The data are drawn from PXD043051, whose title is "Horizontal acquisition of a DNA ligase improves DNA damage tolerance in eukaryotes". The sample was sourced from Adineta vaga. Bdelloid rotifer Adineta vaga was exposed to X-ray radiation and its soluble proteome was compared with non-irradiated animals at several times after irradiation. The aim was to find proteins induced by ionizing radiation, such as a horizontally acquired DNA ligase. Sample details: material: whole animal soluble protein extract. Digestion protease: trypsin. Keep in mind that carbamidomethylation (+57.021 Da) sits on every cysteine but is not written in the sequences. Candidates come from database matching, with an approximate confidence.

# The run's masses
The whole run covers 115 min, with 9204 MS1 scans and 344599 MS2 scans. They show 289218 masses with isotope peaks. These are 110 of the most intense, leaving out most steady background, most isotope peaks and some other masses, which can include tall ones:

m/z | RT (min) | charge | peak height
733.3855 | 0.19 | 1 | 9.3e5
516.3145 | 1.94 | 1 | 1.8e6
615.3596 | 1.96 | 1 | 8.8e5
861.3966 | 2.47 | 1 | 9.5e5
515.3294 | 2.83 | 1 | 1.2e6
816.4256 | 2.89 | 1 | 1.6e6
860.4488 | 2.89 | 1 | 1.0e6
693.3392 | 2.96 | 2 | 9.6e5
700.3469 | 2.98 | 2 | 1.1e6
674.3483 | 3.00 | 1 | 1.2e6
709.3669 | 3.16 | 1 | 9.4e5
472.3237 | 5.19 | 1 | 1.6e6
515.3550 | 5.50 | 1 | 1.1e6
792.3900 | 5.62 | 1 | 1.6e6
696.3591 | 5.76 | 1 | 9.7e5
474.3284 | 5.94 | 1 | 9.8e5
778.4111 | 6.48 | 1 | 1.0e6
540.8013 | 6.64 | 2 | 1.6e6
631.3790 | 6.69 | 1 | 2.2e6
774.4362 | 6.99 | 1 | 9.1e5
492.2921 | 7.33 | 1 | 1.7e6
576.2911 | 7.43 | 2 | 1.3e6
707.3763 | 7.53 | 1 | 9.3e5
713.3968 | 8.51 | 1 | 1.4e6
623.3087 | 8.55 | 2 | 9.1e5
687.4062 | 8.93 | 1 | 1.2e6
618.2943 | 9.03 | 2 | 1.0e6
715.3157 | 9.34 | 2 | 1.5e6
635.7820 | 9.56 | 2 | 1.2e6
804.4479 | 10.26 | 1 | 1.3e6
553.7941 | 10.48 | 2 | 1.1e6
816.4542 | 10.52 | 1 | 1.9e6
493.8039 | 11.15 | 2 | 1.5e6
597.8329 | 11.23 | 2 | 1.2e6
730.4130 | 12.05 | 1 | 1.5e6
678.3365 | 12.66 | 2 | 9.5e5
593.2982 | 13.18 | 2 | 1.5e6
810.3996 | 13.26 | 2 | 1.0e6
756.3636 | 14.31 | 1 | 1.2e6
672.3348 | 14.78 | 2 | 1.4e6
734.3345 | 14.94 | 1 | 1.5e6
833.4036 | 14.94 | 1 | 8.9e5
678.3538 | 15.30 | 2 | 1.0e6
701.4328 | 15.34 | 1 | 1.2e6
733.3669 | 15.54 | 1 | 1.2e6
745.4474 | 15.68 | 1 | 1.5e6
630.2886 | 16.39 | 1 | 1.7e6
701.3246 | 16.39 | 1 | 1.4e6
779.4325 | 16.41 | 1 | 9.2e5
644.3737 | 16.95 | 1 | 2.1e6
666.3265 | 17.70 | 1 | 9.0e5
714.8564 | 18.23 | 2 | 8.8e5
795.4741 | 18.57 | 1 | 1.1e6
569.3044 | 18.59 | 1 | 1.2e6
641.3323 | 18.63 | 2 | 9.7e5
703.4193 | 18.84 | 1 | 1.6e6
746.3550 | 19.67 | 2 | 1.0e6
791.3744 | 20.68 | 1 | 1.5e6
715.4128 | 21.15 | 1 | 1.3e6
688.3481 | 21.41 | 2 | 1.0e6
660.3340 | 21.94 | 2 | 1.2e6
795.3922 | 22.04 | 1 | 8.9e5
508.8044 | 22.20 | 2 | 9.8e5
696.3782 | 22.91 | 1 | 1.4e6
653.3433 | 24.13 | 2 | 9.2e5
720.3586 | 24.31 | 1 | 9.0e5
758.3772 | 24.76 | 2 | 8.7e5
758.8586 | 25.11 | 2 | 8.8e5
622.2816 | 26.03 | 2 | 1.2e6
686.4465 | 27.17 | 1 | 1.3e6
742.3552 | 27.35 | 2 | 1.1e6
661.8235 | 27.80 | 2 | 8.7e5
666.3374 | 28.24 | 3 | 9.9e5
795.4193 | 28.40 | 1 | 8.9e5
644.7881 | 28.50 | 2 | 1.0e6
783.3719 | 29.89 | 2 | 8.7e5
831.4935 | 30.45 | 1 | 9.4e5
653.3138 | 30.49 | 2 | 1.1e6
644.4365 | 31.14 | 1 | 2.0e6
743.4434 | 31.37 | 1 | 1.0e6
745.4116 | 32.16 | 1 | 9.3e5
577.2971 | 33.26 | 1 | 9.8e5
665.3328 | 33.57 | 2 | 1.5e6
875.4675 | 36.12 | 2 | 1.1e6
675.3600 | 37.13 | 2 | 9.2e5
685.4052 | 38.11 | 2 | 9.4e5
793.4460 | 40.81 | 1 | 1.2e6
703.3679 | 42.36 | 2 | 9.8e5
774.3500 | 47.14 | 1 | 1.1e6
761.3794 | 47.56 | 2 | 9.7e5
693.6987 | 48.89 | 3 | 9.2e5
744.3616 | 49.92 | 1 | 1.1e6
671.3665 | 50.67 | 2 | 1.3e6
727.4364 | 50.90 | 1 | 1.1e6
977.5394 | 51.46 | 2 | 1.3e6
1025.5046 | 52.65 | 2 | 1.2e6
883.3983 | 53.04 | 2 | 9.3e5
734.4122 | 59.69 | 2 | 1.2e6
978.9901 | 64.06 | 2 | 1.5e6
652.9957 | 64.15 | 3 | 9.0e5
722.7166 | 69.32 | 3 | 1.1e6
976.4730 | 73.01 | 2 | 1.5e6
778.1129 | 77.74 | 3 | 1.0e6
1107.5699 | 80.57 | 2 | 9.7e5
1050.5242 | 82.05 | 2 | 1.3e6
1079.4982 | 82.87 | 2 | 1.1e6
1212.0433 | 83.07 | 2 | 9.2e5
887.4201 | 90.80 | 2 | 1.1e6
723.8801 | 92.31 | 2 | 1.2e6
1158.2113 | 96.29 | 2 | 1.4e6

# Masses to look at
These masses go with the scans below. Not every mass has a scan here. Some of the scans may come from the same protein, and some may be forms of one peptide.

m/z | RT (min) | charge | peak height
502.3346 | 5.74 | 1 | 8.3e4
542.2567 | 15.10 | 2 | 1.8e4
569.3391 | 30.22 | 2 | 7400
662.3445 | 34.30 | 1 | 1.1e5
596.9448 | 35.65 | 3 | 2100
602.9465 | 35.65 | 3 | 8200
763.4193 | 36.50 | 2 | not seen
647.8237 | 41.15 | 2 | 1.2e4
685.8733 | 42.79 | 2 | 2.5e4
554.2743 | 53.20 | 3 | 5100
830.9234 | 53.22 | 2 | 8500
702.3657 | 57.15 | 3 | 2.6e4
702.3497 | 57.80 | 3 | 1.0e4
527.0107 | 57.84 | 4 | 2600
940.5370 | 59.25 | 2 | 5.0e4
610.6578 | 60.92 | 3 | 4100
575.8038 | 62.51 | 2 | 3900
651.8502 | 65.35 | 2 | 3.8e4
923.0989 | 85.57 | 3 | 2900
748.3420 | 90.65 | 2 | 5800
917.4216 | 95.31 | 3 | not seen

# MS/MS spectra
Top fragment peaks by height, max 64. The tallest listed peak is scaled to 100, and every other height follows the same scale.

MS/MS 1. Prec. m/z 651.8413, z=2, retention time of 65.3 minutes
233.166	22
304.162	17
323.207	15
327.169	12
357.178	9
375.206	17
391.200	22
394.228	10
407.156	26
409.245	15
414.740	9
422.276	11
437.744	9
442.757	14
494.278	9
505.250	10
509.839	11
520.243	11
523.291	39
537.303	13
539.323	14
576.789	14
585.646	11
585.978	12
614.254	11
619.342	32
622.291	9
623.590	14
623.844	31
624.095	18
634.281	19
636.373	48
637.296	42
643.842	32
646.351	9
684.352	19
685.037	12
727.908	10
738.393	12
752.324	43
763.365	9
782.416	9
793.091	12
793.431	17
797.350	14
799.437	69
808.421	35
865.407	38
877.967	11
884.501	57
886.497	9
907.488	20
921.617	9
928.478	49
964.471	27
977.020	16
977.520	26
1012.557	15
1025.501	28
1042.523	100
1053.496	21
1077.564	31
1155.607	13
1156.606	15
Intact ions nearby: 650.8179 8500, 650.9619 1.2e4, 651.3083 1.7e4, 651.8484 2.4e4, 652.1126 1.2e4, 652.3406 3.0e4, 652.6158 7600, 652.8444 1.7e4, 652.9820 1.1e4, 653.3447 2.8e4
Interpretation: FLNEYLNYVK [0.99]
Assigned peaks: 233.17: a2, 357.18: int. LNE, 375.21: b3, 391.20: int. YLN, 407.16: int. NEY, 409.25: y3, 520.24: int. LNEY, 523.29: y4, 619.34: y5-NH3, 636.37: y5, 763.37: b6-NH3, 782.42: y6-NH3, 799.44: y6, 928.48: y7, 1025.50: y8-NH3, 1042.52: y8, 1155.61: y9, 1156.61: y9 13C

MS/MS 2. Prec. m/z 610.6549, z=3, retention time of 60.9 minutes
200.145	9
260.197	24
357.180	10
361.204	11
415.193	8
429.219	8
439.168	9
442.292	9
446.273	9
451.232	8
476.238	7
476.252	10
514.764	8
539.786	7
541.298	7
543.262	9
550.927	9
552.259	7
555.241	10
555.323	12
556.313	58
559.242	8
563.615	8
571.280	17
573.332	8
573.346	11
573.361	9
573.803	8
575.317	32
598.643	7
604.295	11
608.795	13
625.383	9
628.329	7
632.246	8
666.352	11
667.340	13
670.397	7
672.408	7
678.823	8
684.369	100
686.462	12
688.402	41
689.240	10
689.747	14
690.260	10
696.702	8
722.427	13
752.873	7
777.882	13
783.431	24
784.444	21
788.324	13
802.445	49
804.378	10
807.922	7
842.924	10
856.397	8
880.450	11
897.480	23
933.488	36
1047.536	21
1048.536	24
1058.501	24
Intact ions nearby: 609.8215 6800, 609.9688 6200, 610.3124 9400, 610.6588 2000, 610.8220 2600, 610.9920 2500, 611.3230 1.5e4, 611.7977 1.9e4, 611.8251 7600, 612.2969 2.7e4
Interpretation: KQAIDQVNMNIEWIK [0.99]
Assigned peaks: 260.20: y2, 357.18: int. IDQ, 446.27: y3, 514.76: b9++, 556.31: b5, 573.80: y9++, 575.32: y4, 628.33: b11++, 666.35: b6-H2O, 667.34: b6-NH3, 670.40: y5-H2O, 684.37: b6, 688.40: y5, 783.43: b7, 784.44: y6-H2O, 802.45: y6, 842.92: y14-NH3++, 880.45: b8-NH3, 897.48: b8, 933.49: y7, 1047.54: y8, 1048.54: y8 13C

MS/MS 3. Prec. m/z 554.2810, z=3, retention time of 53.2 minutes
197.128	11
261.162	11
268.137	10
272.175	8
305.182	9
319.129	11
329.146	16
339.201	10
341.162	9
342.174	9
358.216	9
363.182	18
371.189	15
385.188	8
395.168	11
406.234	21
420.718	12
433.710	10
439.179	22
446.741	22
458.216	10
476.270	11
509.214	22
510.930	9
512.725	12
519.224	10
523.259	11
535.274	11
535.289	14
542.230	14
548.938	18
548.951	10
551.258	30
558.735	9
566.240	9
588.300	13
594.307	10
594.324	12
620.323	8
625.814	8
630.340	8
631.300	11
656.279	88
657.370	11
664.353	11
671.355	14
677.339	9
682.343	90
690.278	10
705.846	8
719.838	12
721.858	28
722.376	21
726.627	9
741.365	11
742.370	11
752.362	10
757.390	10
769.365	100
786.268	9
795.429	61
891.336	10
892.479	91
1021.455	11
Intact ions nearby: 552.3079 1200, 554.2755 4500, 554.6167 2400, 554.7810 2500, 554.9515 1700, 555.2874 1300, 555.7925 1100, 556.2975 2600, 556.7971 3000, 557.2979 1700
Interpretation: FADAHNIPLFETSAK [0.99]
Assigned peaks: 261.16: int. LF, 268.14: y5++, 305.18: y3, 358.22: int. PLF, 385.19: b7++, 395.17: int. ADAH, 406.23: y4, 433.71: b8++, 446.74: y8++, 535.27: y5, 542.23: b5, 588.30: int. PLFET, 620.32: y11-NH3++, 656.28: b6, 664.35: y12++, 682.34: y6, 721.86: y13++, 741.37: a7, 757.39: y14++, 769.37: b7, 795.43: y7, 892.48: y8

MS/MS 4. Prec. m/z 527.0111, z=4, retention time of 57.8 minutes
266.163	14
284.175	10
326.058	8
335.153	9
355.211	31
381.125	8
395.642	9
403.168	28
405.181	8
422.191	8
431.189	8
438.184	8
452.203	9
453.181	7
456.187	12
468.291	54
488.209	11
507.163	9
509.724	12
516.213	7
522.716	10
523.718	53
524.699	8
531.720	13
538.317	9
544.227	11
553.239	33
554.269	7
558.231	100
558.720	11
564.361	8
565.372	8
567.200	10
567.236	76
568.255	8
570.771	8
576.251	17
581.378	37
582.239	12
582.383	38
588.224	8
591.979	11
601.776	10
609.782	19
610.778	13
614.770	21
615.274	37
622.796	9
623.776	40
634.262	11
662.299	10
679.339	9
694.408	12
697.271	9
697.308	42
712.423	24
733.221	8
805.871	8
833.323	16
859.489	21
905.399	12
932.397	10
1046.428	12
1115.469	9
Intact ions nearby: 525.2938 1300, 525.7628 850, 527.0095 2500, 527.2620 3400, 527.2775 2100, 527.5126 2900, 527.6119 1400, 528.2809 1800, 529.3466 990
Interpretation: ADEHQDHVNSIFMLLAHK [0.50]; else ADEHQDHVNSIFMLIAHK [0.50]
The sequence fits with Ile and with Leu.
Assigned peaks (best match): 266.16: y2-H2O, 284.18: y2, 355.21: y3, 453.18: b4, 468.29: y4, 523.72: b9++, 558.23: b10-H2O++, 558.72: b10-NH3++, 564.36: y5-NH3, 567.24: b10++, 581.38: y5, 614.77: b11-H2O++, 615.27: b11-NH3++, 623.78: b11++, 697.31: b12++, 712.42: y6, 833.32: b7, 859.49: y7, 932.40: b8, 1046.43: b9, 1115.47: b10-H2O

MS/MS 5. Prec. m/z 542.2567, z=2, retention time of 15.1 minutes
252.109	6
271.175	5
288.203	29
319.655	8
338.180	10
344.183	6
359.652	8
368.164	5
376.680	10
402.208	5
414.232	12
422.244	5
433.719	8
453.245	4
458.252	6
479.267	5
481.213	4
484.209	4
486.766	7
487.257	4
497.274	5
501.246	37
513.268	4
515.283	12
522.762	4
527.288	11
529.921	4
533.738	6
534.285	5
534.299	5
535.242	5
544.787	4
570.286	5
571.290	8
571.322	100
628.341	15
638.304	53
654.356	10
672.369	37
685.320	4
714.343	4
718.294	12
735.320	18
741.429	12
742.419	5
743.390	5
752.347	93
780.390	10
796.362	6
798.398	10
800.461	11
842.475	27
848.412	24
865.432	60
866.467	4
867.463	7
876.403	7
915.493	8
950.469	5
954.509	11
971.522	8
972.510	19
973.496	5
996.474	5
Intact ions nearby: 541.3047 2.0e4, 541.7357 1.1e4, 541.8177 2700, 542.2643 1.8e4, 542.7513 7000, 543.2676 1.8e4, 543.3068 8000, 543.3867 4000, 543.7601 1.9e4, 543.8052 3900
Interpretation: SMINHYYR [0.99]
Assigned peaks: 319.66: y4++, 338.18: y2, 368.16: y5-NH3++, 376.68: y5++, 501.25: y3, 533.74: precursor-NH3++, 638.30: y4, 735.32: y5-NH3, 752.35: y5, 848.41: y6-NH3, 865.43: y6, 996.47: y7

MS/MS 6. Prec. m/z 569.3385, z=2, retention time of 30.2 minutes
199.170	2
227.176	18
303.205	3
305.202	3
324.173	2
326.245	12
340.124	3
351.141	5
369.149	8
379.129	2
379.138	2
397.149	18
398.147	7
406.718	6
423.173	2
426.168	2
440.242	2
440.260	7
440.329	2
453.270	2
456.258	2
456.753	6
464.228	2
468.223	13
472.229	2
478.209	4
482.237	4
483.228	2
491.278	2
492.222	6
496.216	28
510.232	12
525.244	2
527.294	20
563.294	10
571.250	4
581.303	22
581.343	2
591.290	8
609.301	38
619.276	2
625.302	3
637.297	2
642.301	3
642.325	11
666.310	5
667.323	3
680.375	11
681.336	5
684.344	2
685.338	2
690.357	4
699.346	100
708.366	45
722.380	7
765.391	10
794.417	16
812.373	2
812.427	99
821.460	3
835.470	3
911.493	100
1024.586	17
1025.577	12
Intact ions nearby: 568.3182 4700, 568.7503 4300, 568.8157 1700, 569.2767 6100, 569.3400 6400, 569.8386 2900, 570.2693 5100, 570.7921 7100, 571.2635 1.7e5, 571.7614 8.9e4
Interpretation: IIVIGDSHVGK [0.99]
Assigned peaks: 227.18: b2, 303.21: y3, 326.25: b3, 340.12: int. DSH, 397.15: int. GDSH, 406.72: y8++, 440.26: y4, 456.26: y9++, 527.29: y5, 625.30: y6-NH3, 642.33: y6, 681.34: y7-H2O, 699.35: y7, 794.42: y8-H2O, 812.43: y8, 835.47: b8, 911.49: y9, 1024.59: y10

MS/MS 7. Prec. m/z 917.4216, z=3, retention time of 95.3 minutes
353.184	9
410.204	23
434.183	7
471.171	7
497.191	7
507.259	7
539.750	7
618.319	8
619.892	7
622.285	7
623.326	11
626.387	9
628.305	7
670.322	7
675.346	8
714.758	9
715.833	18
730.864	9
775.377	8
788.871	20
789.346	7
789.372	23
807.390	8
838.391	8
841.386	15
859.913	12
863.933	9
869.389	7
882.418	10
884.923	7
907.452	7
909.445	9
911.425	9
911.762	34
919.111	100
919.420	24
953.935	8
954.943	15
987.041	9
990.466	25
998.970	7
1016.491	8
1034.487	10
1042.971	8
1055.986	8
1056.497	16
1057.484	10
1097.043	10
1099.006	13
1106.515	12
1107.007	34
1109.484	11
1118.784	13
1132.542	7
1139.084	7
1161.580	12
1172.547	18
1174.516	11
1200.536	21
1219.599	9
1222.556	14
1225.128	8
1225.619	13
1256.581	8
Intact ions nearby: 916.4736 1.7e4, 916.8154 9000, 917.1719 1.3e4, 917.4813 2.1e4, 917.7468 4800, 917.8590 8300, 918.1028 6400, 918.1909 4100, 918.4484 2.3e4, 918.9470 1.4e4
Interpretation: (-17.03)-QQLGETMAHEIAHFWFGNYVTCK [0.99]
Assigned peaks: 353.18: b3, 410.20: b4, 507.26: y4, 622.29: b6-H2O, 670.32: y5, 788.87: b14++, 789.37: b14++ 13C, 841.39: y7, 911.43: precursor-H2O+++, 911.76: precursor-NH3+++, 954.94: y15++, 990.47: y16++, 1055.99: y17++, 1056.50: y17++ 13C, 1106.52: y18++, 1174.52: y9, 1222.56: b21++

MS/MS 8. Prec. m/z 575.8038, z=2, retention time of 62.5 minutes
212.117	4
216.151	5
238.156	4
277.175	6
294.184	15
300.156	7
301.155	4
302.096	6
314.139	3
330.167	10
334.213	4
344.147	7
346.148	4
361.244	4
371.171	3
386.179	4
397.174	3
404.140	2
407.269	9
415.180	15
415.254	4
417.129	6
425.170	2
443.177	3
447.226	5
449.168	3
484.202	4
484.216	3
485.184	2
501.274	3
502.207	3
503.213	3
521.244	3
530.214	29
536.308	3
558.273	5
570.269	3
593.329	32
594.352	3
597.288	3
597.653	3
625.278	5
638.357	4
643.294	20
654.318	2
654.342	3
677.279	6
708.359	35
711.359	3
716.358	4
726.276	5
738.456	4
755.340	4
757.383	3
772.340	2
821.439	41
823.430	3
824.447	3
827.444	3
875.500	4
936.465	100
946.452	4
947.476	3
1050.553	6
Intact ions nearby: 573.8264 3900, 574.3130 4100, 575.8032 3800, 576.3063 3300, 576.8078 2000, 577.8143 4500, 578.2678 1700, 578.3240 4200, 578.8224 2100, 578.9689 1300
Interpretation: TLDIDGEIFK [0.99]
Assigned peaks: 294.18: y2, 300.16: int. GEI, 302.10: int. DGE, 330.17: b3, 344.15: int. DID, 407.27: y3, 415.18: int. IDGE, 447.23: int. GEIF, 536.31: y4, 558.27: b5, 593.33: y5, 597.29: b6-H2O, 708.36: y6, 821.44: y7, 936.47: y8

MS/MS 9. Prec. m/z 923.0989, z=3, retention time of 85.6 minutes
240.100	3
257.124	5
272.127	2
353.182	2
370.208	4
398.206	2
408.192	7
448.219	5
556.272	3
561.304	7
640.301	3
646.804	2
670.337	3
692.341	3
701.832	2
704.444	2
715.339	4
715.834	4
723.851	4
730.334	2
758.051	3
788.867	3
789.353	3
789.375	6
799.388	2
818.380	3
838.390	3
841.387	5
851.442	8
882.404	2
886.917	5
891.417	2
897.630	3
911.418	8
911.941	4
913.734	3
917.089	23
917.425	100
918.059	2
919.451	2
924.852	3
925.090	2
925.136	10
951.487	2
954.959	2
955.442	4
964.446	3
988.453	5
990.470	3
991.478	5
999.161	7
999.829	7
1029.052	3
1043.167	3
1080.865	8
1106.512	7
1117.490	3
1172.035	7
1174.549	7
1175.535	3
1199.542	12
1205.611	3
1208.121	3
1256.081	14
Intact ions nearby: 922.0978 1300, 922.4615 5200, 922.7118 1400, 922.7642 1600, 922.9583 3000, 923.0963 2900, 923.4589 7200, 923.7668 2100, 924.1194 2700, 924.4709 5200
Against scan 7, this peptide measures about 17.03 Da heavier. Shared peaks include scan 7's y7, y15++, y16++ and y18++. Shifted by that mass: that scan's b3 to 370.21.
Interpretation: QQLGETMAHEIAHFWFGNYVTCK [0.90]
Assigned peaks: 240.10: b2-NH3, 257.12: b2, 353.18: b3-NH3, 370.21: b3, 408.19: y3, 556.27: b5, 640.30: b6-NH3, 646.80: b12-NH3++, 715.34: b13-NH3++, 723.85: b13++, 788.87: b14-NH3++, 841.39: y7, 917.09: precursor-H2O+++, 917.43: precursor-NH3+++, 954.96: y15++, 955.44: b16-NH3++, 988.45: y8, 990.47: y16++, 1106.51: y18++, 1172.04: b20-NH3++, 1174.55: y9, 1199.54: y20++, 1256.08: y21++

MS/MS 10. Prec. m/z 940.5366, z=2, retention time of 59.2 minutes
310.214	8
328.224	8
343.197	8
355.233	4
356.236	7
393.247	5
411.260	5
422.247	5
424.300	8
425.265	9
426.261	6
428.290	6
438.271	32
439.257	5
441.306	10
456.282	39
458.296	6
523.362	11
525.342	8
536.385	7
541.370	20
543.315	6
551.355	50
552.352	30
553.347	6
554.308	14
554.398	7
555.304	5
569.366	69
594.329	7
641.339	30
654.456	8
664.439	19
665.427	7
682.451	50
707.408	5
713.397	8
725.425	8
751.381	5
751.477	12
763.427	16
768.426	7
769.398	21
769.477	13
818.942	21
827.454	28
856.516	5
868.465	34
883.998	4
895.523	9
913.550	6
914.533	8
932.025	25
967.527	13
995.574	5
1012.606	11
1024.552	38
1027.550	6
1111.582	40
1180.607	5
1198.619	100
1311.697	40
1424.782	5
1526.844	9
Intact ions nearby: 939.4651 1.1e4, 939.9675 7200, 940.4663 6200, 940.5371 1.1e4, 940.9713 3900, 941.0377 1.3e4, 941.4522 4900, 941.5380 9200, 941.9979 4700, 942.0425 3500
Interpretation: LLQTLISSGVVQSEHIR [0.99]
Assigned peaks: 310.21: int. TLI-H2O, 328.22: int. TLI, 343.20: int. LQT, 355.23: b3, 425.27: y3, 428.29: a4, 438.27: b4-H2O, 439.26: b4-NH3, 456.28: b4, 541.37: a5, 551.36: b5-H2O, 554.31: y4, 569.37: b5, 641.34: y5, 654.46: a6, 664.44: b6-H2O, 665.43: b6-NH3, 682.45: b6, 751.38: y6-H2O, 751.48: b7-H2O, 763.43: y14++, 769.40: y6, 769.48: b7, 818.94: y15-NH3++, 827.45: y15++, 856.52: b8, 868.47: y7, 884.00: y16++, 895.52: b9-H2O, 913.55: b9, 932.03: precursor-NH3++, 967.53: y8, 995.57: b10-NH3, 1012.61: b10, 1024.55: y9, 1111.58: y10, 1180.61: y11-H2O, 1198.62: y11, 1311.70: y12, 1424.78: y13

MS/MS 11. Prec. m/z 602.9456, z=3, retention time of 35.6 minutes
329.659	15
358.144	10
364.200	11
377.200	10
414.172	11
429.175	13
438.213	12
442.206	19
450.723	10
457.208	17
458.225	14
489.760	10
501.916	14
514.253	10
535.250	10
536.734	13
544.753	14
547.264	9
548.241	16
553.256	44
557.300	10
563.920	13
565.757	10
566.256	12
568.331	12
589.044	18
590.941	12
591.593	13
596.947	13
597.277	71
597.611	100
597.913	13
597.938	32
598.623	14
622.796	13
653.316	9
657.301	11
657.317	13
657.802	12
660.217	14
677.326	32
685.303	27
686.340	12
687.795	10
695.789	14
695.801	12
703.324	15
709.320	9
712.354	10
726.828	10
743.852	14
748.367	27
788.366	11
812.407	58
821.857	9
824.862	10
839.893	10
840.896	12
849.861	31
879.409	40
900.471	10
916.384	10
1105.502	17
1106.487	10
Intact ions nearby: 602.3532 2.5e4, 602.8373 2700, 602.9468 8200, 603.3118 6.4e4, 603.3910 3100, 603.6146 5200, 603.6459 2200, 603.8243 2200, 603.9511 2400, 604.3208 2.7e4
Interpretation: QDIHAHPEMAMEEIR [0.99]
Assigned peaks: 358.14: int. PEM, 547.26: b5-H2O, 548.24: b5-NH3, 553.26: y9++, 565.76: b10++, 566.26: b10++ 13C, 596.95: precursor-H2O+++, 597.28: precursor-NH3+++, 597.61: precursor-NH3+++ 13C, 657.30: y11++, 657.80: y11++ 13C, 677.33: y5, 685.30: b6-NH3, 695.80: b12++, 748.37: y6, 839.89: y14++, 879.41: y7, 1105.50: y9

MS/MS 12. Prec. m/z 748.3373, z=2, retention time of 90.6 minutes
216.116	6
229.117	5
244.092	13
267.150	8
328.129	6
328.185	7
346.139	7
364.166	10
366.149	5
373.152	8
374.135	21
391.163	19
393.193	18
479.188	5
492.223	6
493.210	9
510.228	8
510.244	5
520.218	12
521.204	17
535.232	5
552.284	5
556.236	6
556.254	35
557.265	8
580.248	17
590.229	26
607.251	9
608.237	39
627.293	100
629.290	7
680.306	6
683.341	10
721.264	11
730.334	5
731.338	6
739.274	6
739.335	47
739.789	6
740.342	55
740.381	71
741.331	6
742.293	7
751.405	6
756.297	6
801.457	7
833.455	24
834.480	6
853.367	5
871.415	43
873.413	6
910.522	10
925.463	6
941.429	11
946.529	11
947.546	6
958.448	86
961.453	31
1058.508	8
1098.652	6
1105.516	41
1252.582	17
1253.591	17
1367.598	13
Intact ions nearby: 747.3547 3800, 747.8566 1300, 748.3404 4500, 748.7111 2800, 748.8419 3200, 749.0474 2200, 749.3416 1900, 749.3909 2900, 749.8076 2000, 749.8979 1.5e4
Interpretation: QDFFAM(+15.99)IAYMSR [0.99]
Assigned peaks: 244.09: b2, 366.15: int. FAM(+15.99), 373.15: b3-H2O, 374.14: b3-NH3, 391.16: b3, 393.19: y3, 520.22: b4-H2O, 521.20: b4-NH3, 556.25: y4, 627.29: y5, 739.27: b6-NH3, 739.34: precursor-H2O++, 740.38: y6, 756.30: b6, 941.43: y8-NH3, 958.45: y8, 1105.52: y9, 1252.58: y10, 1253.59: y10 13C, 1367.60: y11

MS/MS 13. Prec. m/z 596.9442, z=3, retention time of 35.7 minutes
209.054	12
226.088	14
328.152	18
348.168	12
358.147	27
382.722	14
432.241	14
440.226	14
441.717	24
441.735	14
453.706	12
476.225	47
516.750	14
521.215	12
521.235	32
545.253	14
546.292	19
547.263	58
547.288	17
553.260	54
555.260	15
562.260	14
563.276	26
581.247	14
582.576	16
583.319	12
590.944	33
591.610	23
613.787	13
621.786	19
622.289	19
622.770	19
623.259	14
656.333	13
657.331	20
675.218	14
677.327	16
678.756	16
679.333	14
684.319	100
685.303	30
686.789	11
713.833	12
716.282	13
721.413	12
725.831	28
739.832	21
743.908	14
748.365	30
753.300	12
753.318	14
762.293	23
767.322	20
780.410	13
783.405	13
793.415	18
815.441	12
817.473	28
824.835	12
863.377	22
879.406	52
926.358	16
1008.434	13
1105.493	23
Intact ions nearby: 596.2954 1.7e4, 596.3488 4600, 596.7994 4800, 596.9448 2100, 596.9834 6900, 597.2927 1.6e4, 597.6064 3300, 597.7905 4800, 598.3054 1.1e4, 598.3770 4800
Relative to scan 11, this peptide measures about 18.00 Da lighter. Recurring here: that scan's y5, y6, y7, y9 and y9++. Shifted by that mass, divided by the ion's charge: that scan's b12++ to 686.79.
Interpretation: QD(-18.01)IHAHPEMAMEEIR [0.85]; else anything else [0.15]
Assigned peaks: 209.05: b2-NH3, 348.17: int. D(-18.01)IH, 476.23: b4, 521.24: b9++, 546.29: y4, 547.26: b5, 553.26: y9++, 590.94: precursor-H2O+++, 621.79: y10++, 622.29: y10++ 13C, 677.33: y5, 684.32: b6, 686.79: b12++, 725.83: y12++, 748.37: y6, 879.41: y7, 1008.43: y8, 1105.49: y9

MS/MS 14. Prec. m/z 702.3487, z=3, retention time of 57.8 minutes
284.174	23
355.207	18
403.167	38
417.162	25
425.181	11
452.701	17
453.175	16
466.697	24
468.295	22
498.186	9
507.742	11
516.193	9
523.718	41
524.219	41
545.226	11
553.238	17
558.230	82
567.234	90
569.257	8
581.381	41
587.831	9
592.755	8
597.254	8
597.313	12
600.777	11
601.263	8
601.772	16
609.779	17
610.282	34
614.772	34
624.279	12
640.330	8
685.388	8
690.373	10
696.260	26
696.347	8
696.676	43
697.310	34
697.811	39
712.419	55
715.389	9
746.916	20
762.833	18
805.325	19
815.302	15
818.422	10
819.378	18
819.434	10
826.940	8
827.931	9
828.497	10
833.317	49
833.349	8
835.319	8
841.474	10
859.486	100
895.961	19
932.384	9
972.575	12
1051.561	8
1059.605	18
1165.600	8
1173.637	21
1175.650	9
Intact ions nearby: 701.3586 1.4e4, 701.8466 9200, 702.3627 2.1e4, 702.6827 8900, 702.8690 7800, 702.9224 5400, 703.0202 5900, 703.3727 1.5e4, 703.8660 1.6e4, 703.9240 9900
Interpretation: ADEHQDHVNSIFMLLAHK [0.50]; else ADEHQDHVNSIFMLIAHK [0.50]
The sequence fits with Ile and with Leu.
Assigned peaks (best match): 284.17: y2, 355.21: y3, 417.16: b7++, 425.18: a4, 453.18: b4, 466.70: b8++, 468.30: y4, 523.72: b9++, 524.22: b9++ 13C, 558.23: b10-H2O++, 567.23: b10++, 581.38: y5, 597.31: y15+++, 614.77: b11-H2O++, 640.33: y16+++, 696.26: b6, 696.35: precursor-H2O+++, 696.68: precursor-NH3+++, 697.31: b12++, 697.81: b12++ 13C, 712.42: y6, 762.83: b13++, 805.33: a7, 815.30: b7-H2O, 818.42: y14-NH3++, 819.38: b14++, 826.94: y14++, 833.32: b7, 859.49: y7, 932.38: b8, 972.58: y8, 1059.61: y9, 1173.64: y10

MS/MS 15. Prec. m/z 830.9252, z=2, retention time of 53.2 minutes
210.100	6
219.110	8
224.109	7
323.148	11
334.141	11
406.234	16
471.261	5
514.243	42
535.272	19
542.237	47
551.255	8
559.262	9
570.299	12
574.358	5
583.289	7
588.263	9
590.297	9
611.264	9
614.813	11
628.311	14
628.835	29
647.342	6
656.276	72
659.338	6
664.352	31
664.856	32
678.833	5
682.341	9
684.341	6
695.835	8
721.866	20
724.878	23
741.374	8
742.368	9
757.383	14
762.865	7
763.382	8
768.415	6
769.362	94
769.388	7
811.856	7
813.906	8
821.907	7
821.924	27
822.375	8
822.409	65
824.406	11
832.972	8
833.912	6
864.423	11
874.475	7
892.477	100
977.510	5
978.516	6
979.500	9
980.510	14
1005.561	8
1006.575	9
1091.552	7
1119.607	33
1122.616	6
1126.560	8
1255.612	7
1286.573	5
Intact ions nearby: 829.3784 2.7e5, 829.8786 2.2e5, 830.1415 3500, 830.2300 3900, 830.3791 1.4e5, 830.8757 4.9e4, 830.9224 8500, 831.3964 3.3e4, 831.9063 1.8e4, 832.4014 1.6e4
The same neutral mass as scan 3, at another charge and at about the same time. The peaks in common include that scan's b7, y4, y5, y6, y8, y12++, y13++ and y14++.
Interpretation: FADAHNIPLFETSAK [0.99]
Assigned peaks: 219.11: b2, 323.15: int. AHN, 334.14: b3, 406.23: y4, 514.24: a5, 535.27: y5, 542.24: b5, 628.31: b11++, 628.84: y11++, 656.28: b6, 664.35: y12++, 664.86: y12++ 13C, 678.83: b12++, 682.34: y6, 721.87: y13++, 757.38: y14++, 769.36: b7, 821.91: precursor-H2O++, 822.41: precursor-NH3++, 874.48: y8-H2O, 892.48: y8, 979.50: b9, 1005.56: y9, 1119.61: y10, 1126.56: b10, 1255.61: b11

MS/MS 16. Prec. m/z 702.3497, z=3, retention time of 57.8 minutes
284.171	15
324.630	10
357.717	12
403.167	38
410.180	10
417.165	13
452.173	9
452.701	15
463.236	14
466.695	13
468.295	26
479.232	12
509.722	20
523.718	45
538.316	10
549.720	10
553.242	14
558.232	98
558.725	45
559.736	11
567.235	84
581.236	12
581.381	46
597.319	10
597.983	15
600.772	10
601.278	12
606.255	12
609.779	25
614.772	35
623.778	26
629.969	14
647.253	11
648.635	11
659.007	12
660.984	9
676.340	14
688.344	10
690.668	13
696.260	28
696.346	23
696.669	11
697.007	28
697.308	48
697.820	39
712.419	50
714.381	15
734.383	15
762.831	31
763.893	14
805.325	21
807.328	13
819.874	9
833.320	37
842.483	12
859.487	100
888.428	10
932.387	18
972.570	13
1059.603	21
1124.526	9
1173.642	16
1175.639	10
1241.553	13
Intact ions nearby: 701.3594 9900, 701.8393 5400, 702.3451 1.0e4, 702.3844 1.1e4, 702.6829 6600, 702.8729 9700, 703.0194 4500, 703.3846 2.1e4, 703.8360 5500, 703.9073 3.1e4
Interpretation: ADEHQDHVNSIFMLLAHK [0.50]; else ADEHQDHVNSIFMLIAHK [0.50]
The sequence fits with Ile and with Leu.
Assigned peaks (best match): 284.17: y2, 417.17: b7++, 466.70: b8++, 468.30: y4, 479.23: int. SIFM, 523.72: b9++, 558.23: b10-H2O++, 558.73: b10-NH3++, 567.24: b10++, 581.24: b5, 581.38: y5, 614.77: b11-H2O++, 623.78: b11++, 696.26: b6, 696.35: precursor-H2O+++, 696.67: precursor-NH3+++, 697.31: b12++, 712.42: y6, 762.83: b13++, 805.33: a7, 833.32: b7, 859.49: y7, 932.39: b8, 972.57: y8, 1059.60: y9, 1173.64: y10

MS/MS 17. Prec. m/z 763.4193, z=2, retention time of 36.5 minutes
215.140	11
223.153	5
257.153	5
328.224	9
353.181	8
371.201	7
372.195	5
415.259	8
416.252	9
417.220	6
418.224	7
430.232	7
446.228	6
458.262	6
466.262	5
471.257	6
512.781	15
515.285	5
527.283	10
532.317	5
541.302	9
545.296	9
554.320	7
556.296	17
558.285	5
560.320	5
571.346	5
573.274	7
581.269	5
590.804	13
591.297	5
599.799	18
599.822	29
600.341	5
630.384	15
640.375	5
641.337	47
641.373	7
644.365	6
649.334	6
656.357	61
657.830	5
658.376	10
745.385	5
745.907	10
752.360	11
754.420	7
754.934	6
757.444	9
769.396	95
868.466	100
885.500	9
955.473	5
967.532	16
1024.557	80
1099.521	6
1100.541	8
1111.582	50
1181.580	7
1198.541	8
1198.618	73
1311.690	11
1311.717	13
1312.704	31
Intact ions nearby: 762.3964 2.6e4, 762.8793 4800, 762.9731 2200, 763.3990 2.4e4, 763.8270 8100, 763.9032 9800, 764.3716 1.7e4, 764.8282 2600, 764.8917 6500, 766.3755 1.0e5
Against scan 10, the neutral mass is about 354.23 Da lighter. The peaks in common include scan 10's y5, y6, y7, y8, y9, y10, y11 and y12. Moved by the same mass: that scan's b6 to 328.22 (b3 here), b10 to 658.38 (b7 here).
Interpretation: TLISSGVVQSEHIR [0.99]
Assigned peaks: 215.14: b2, 328.22: b3, 415.26: b4, 512.78: y9++, 541.30: b6-H2O, 556.30: y10++, 590.80: y11-H2O++, 591.30: y11-NH3++, 599.82: y11++, 630.38: a7, 640.38: b7-H2O, 641.34: y5, 656.36: y12++, 658.38: b7, 752.36: y6-NH3, 754.42: precursor-H2O++, 757.44: b8, 769.40: y6, 868.47: y7, 885.50: b9, 967.53: y8, 1024.56: y9, 1111.58: y10, 1181.58: y11-NH3, 1198.62: y11, 1311.69: y12

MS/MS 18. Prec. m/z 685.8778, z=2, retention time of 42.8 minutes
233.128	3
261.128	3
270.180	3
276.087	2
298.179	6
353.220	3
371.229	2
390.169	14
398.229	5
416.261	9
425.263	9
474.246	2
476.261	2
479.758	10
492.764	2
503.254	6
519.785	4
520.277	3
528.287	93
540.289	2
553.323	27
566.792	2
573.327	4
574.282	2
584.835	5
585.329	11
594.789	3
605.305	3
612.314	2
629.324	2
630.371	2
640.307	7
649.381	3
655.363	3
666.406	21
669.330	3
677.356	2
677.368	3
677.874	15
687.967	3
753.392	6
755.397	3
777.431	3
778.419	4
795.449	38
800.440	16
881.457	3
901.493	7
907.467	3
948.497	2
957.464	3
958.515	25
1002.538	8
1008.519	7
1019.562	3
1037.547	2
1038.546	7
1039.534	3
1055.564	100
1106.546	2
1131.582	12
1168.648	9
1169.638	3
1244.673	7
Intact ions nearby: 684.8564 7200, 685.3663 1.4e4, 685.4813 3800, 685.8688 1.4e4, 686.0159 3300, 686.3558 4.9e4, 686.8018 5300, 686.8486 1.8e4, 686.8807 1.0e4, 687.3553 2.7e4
Interpretation: TTIPYEIHIQR [0.99]
Assigned peaks: 298.18: b3-H2O, 390.17: int. PYE, 398.23: y6++, 416.26: y3, 479.76: y7++, 503.25: int. IPYE, 528.29: y8++, 553.32: y4, 584.84: y9++, 640.31: int. PYEIH, 649.38: y5-NH3, 666.41: y5, 677.36: precursor-NH3++, 753.39: int. PYEIHI, 777.43: y6-H2O, 778.42: y6-NH3, 795.45: y6, 958.52: y7, 1037.55: y8-H2O, 1038.55: y8-NH3, 1055.56: y8, 1168.65: y9

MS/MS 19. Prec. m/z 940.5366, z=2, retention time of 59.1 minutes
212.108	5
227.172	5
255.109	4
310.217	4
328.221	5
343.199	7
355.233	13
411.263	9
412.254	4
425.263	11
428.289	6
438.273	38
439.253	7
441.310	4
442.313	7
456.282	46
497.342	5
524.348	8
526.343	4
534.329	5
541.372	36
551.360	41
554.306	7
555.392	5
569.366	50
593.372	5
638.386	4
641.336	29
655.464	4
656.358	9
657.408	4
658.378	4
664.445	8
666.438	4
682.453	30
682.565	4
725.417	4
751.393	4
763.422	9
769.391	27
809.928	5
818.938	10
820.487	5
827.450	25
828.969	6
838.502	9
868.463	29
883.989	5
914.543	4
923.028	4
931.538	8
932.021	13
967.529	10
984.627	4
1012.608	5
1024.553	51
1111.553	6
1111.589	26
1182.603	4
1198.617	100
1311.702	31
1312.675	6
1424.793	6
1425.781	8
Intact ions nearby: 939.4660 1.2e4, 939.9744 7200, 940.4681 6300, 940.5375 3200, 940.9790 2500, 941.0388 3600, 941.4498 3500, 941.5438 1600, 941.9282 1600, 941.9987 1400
Same precursor as scan 10 and at about the same time. The peaks in common include scan 10's y9, y10, y11, y12, y13, y14++, y15++ and y16++.
Interpretation: LLQTLISSGVVQSEHIR [0.99]
Assigned peaks: 227.17: b2, 328.22: int. TLI, 343.20: int. LQT, 355.23: b3, 425.26: y3, 428.29: a4, 438.27: b4-H2O, 439.25: b4-NH3, 456.28: b4, 541.37: a5, 551.36: b5-H2O, 554.31: y4, 569.37: b5, 641.34: y5, 656.36: y12++, 664.45: b6-H2O, 682.45: b6, 751.39: y6-H2O, 763.42: y14++, 769.39: y6, 818.94: y15-NH3++, 827.45: y15++, 838.50: b8-H2O, 868.46: y7, 883.99: y16++, 931.54: precursor-H2O++, 932.02: precursor-NH3++, 967.53: y8, 1012.61: b10, 1024.55: y9, 1111.59: y10, 1198.62: y11, 1311.70: y12, 1424.79: y13

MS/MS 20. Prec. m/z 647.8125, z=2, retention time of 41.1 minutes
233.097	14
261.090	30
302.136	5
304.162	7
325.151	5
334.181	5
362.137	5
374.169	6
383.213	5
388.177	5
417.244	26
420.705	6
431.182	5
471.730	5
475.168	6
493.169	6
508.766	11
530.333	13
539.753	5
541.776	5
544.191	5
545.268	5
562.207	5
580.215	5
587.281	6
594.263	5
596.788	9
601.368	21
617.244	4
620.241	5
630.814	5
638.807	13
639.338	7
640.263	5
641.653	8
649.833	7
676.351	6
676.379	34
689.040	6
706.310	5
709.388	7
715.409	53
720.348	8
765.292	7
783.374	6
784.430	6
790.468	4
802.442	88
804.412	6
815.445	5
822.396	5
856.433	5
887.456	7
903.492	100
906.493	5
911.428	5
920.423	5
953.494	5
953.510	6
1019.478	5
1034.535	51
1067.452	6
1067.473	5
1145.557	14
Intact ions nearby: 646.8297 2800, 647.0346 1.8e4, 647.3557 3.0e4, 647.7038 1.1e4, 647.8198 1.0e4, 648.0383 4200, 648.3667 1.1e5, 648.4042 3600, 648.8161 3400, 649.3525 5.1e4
Interpretation: none found

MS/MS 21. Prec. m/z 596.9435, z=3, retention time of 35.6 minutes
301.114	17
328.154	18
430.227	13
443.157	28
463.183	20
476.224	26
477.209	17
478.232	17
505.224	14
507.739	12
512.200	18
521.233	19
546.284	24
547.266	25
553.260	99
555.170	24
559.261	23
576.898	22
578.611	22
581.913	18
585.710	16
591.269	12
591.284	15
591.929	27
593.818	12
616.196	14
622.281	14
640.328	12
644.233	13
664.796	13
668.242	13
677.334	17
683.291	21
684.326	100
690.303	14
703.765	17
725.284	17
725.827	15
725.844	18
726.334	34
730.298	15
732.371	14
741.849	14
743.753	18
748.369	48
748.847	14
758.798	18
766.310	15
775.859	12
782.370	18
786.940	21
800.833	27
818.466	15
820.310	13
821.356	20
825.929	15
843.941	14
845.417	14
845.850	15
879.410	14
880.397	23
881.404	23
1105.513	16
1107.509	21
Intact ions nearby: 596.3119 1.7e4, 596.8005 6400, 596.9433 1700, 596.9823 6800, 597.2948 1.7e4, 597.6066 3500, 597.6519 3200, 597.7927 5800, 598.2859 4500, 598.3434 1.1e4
The same precursor as scan 13 and at about the same time. Recurring here: scan 13's b9++, y4, y5, y6, y7, y9, y9++ and y12++.
Interpretation: QD(-18.01)IHAHPEMAMEEIR [0.85]; else anything else [0.15]
Assigned peaks: 476.22: b4, 521.23: b9++, 546.28: y4, 547.27: b5, 553.26: y9++, 591.27: precursor-NH3+++, 622.28: b11++, 677.33: y5, 684.33: b6, 725.83: y12++, 748.37: y6, 782.37: y13++, 879.41: y7, 1105.51: y9

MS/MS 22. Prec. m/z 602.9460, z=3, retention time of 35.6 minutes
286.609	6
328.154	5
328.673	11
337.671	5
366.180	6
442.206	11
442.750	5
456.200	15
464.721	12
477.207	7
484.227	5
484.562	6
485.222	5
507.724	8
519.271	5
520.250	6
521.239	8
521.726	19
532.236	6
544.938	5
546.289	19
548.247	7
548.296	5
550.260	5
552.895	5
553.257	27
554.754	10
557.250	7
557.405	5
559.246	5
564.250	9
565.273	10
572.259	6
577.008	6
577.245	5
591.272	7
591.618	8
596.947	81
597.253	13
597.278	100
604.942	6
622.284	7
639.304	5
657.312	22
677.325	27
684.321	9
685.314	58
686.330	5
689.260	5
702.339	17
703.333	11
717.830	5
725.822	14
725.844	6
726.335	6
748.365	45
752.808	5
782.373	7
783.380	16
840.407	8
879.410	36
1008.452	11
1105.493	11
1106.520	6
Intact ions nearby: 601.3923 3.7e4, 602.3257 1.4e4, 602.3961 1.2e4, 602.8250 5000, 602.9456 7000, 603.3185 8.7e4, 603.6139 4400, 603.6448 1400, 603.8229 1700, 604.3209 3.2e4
Same precursor as scan 11 and at about the same time. Recurring here: that scan's y5, y6, y7, y9, y9++ and y11++.
Interpretation: QDIHAHPEMAMEEIR [0.99]
Assigned peaks: 366.18: y6-NH3++, 456.20: b8-NH3++, 464.72: b8++, 477.21: b4-NH3, 484.23: y12+++, 484.56: y12+++ 13C, 521.24: b9-H2O++, 521.73: b9-NH3++, 546.29: y4, 548.25: b5-NH3, 553.26: y9++, 557.25: b10-NH3++, 565.27: b5, 596.95: precursor-H2O+++, 597.28: precursor-NH3+++, 657.31: y11++, 677.33: y5, 684.32: b6-H2O, 685.31: b6-NH3, 689.26: int. PEMAME, 702.34: b6, 725.82: y12++, 748.37: y6, 782.37: y13++, 879.41: y7, 1008.45: y8, 1105.49: y9

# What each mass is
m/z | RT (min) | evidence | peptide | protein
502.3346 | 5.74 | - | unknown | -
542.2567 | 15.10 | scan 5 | SMINHYYR | Attractin/MKLN-like beta-propeller domain-containing protein (A0A816AY69)
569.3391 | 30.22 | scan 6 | IIVIGDSHVGK | Attractin/MKLN-like beta-propeller domain-containing protein (A0A816AY69)
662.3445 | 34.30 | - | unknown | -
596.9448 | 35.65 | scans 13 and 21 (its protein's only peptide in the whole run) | QD(-18.01)IHAHPEMAMEEIR | Amidohydrolase (A0A818N370) (rests on one peptide)
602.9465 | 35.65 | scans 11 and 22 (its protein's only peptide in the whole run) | QDIHAHPEMAMEEIR | Amidohydrolase (A0A818N370) (rests on one peptide)
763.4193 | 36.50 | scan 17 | TLISSGVVQSEHIR | PIPK domain-containing protein (A0A819PTT3)
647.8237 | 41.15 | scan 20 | unknown | -
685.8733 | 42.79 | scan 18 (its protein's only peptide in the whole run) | TTIPYEIHIQR | Ig-like domain-containing protein (A0A815TP30) (rests on one peptide)
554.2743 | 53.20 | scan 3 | FADAHNIPLFETSAK | Attractin/MKLN-like beta-propeller domain-containing protein (A0A816AY69)
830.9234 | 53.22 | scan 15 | FADAHNIPLFETSAK | Attractin/MKLN-like beta-propeller domain-containing protein (A0A816AY69)
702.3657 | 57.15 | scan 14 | ADEHQDHVNSIFMLLAHK (I or L uncertain) | Attractin/MKLN-like beta-propeller domain-containing protein (A0A816AY69)
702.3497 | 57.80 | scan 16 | ADEHQDHVNSIFMLLAHK (I or L uncertain) | Attractin/MKLN-like beta-propeller domain-containing protein (A0A816AY69)
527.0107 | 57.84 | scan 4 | ADEHQDHVNSIFMLLAHK (I or L uncertain) | Attractin/MKLN-like beta-propeller domain-containing protein (A0A816AY69)
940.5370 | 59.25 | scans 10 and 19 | LLQTLISSGVVQSEHIR | PIPK domain-containing protein (A0A819PTT3)
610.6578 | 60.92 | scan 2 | KQAIDQVNMNIEWIK | Aminopeptidase (A0A818L6F6)
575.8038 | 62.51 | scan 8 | TLDIDGEIFK | Attractin/MKLN-like beta-propeller domain-containing protein (A0A816AY69)
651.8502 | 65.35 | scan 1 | FLNEYLNYVK | PIPK domain-containing protein (A0A819PTT3)
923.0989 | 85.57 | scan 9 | QQLGETMAHEIAHFWFGNYVTCK | Aminopeptidase (A0A818L6F6)
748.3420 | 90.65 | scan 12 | QDFFAM(+15.99)IAYMSR | Aminopeptidase (A0A818L6F6)
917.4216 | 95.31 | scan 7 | (-17.03)-QQLGETMAHEIAHFWFGNYVTCK | Aminopeptidase (A0A818L6F6)

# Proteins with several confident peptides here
- Scans 1, 10, 17 and 19: 3 peptides of PIPK domain-containing protein (JYZ213_LOCUS29973, A0A819PTT3, Adineta steineri). These scans cover residues 39-55 and 172-181 of its 496 residues.
- Scans 2, 7, 9 and 12: 3 peptides of Aminopeptidase (JYZ213_LOCUS11885, A0A818L6F6, Adineta steineri). These scans cover residues 362-384, 857-868 and 936-950 of its 965 residues.
- Scans 3, 4, 5, 6, 8, 14, 15 and 16: 5 peptides of Attractin/MKLN-like beta-propeller domain-containing protein (XAT740_LOCUS47750, A0A816AY69, Adineta ricciae). These scans cover residues 381-391, 419-428, 443-450 and 512-544 of its 579 residues.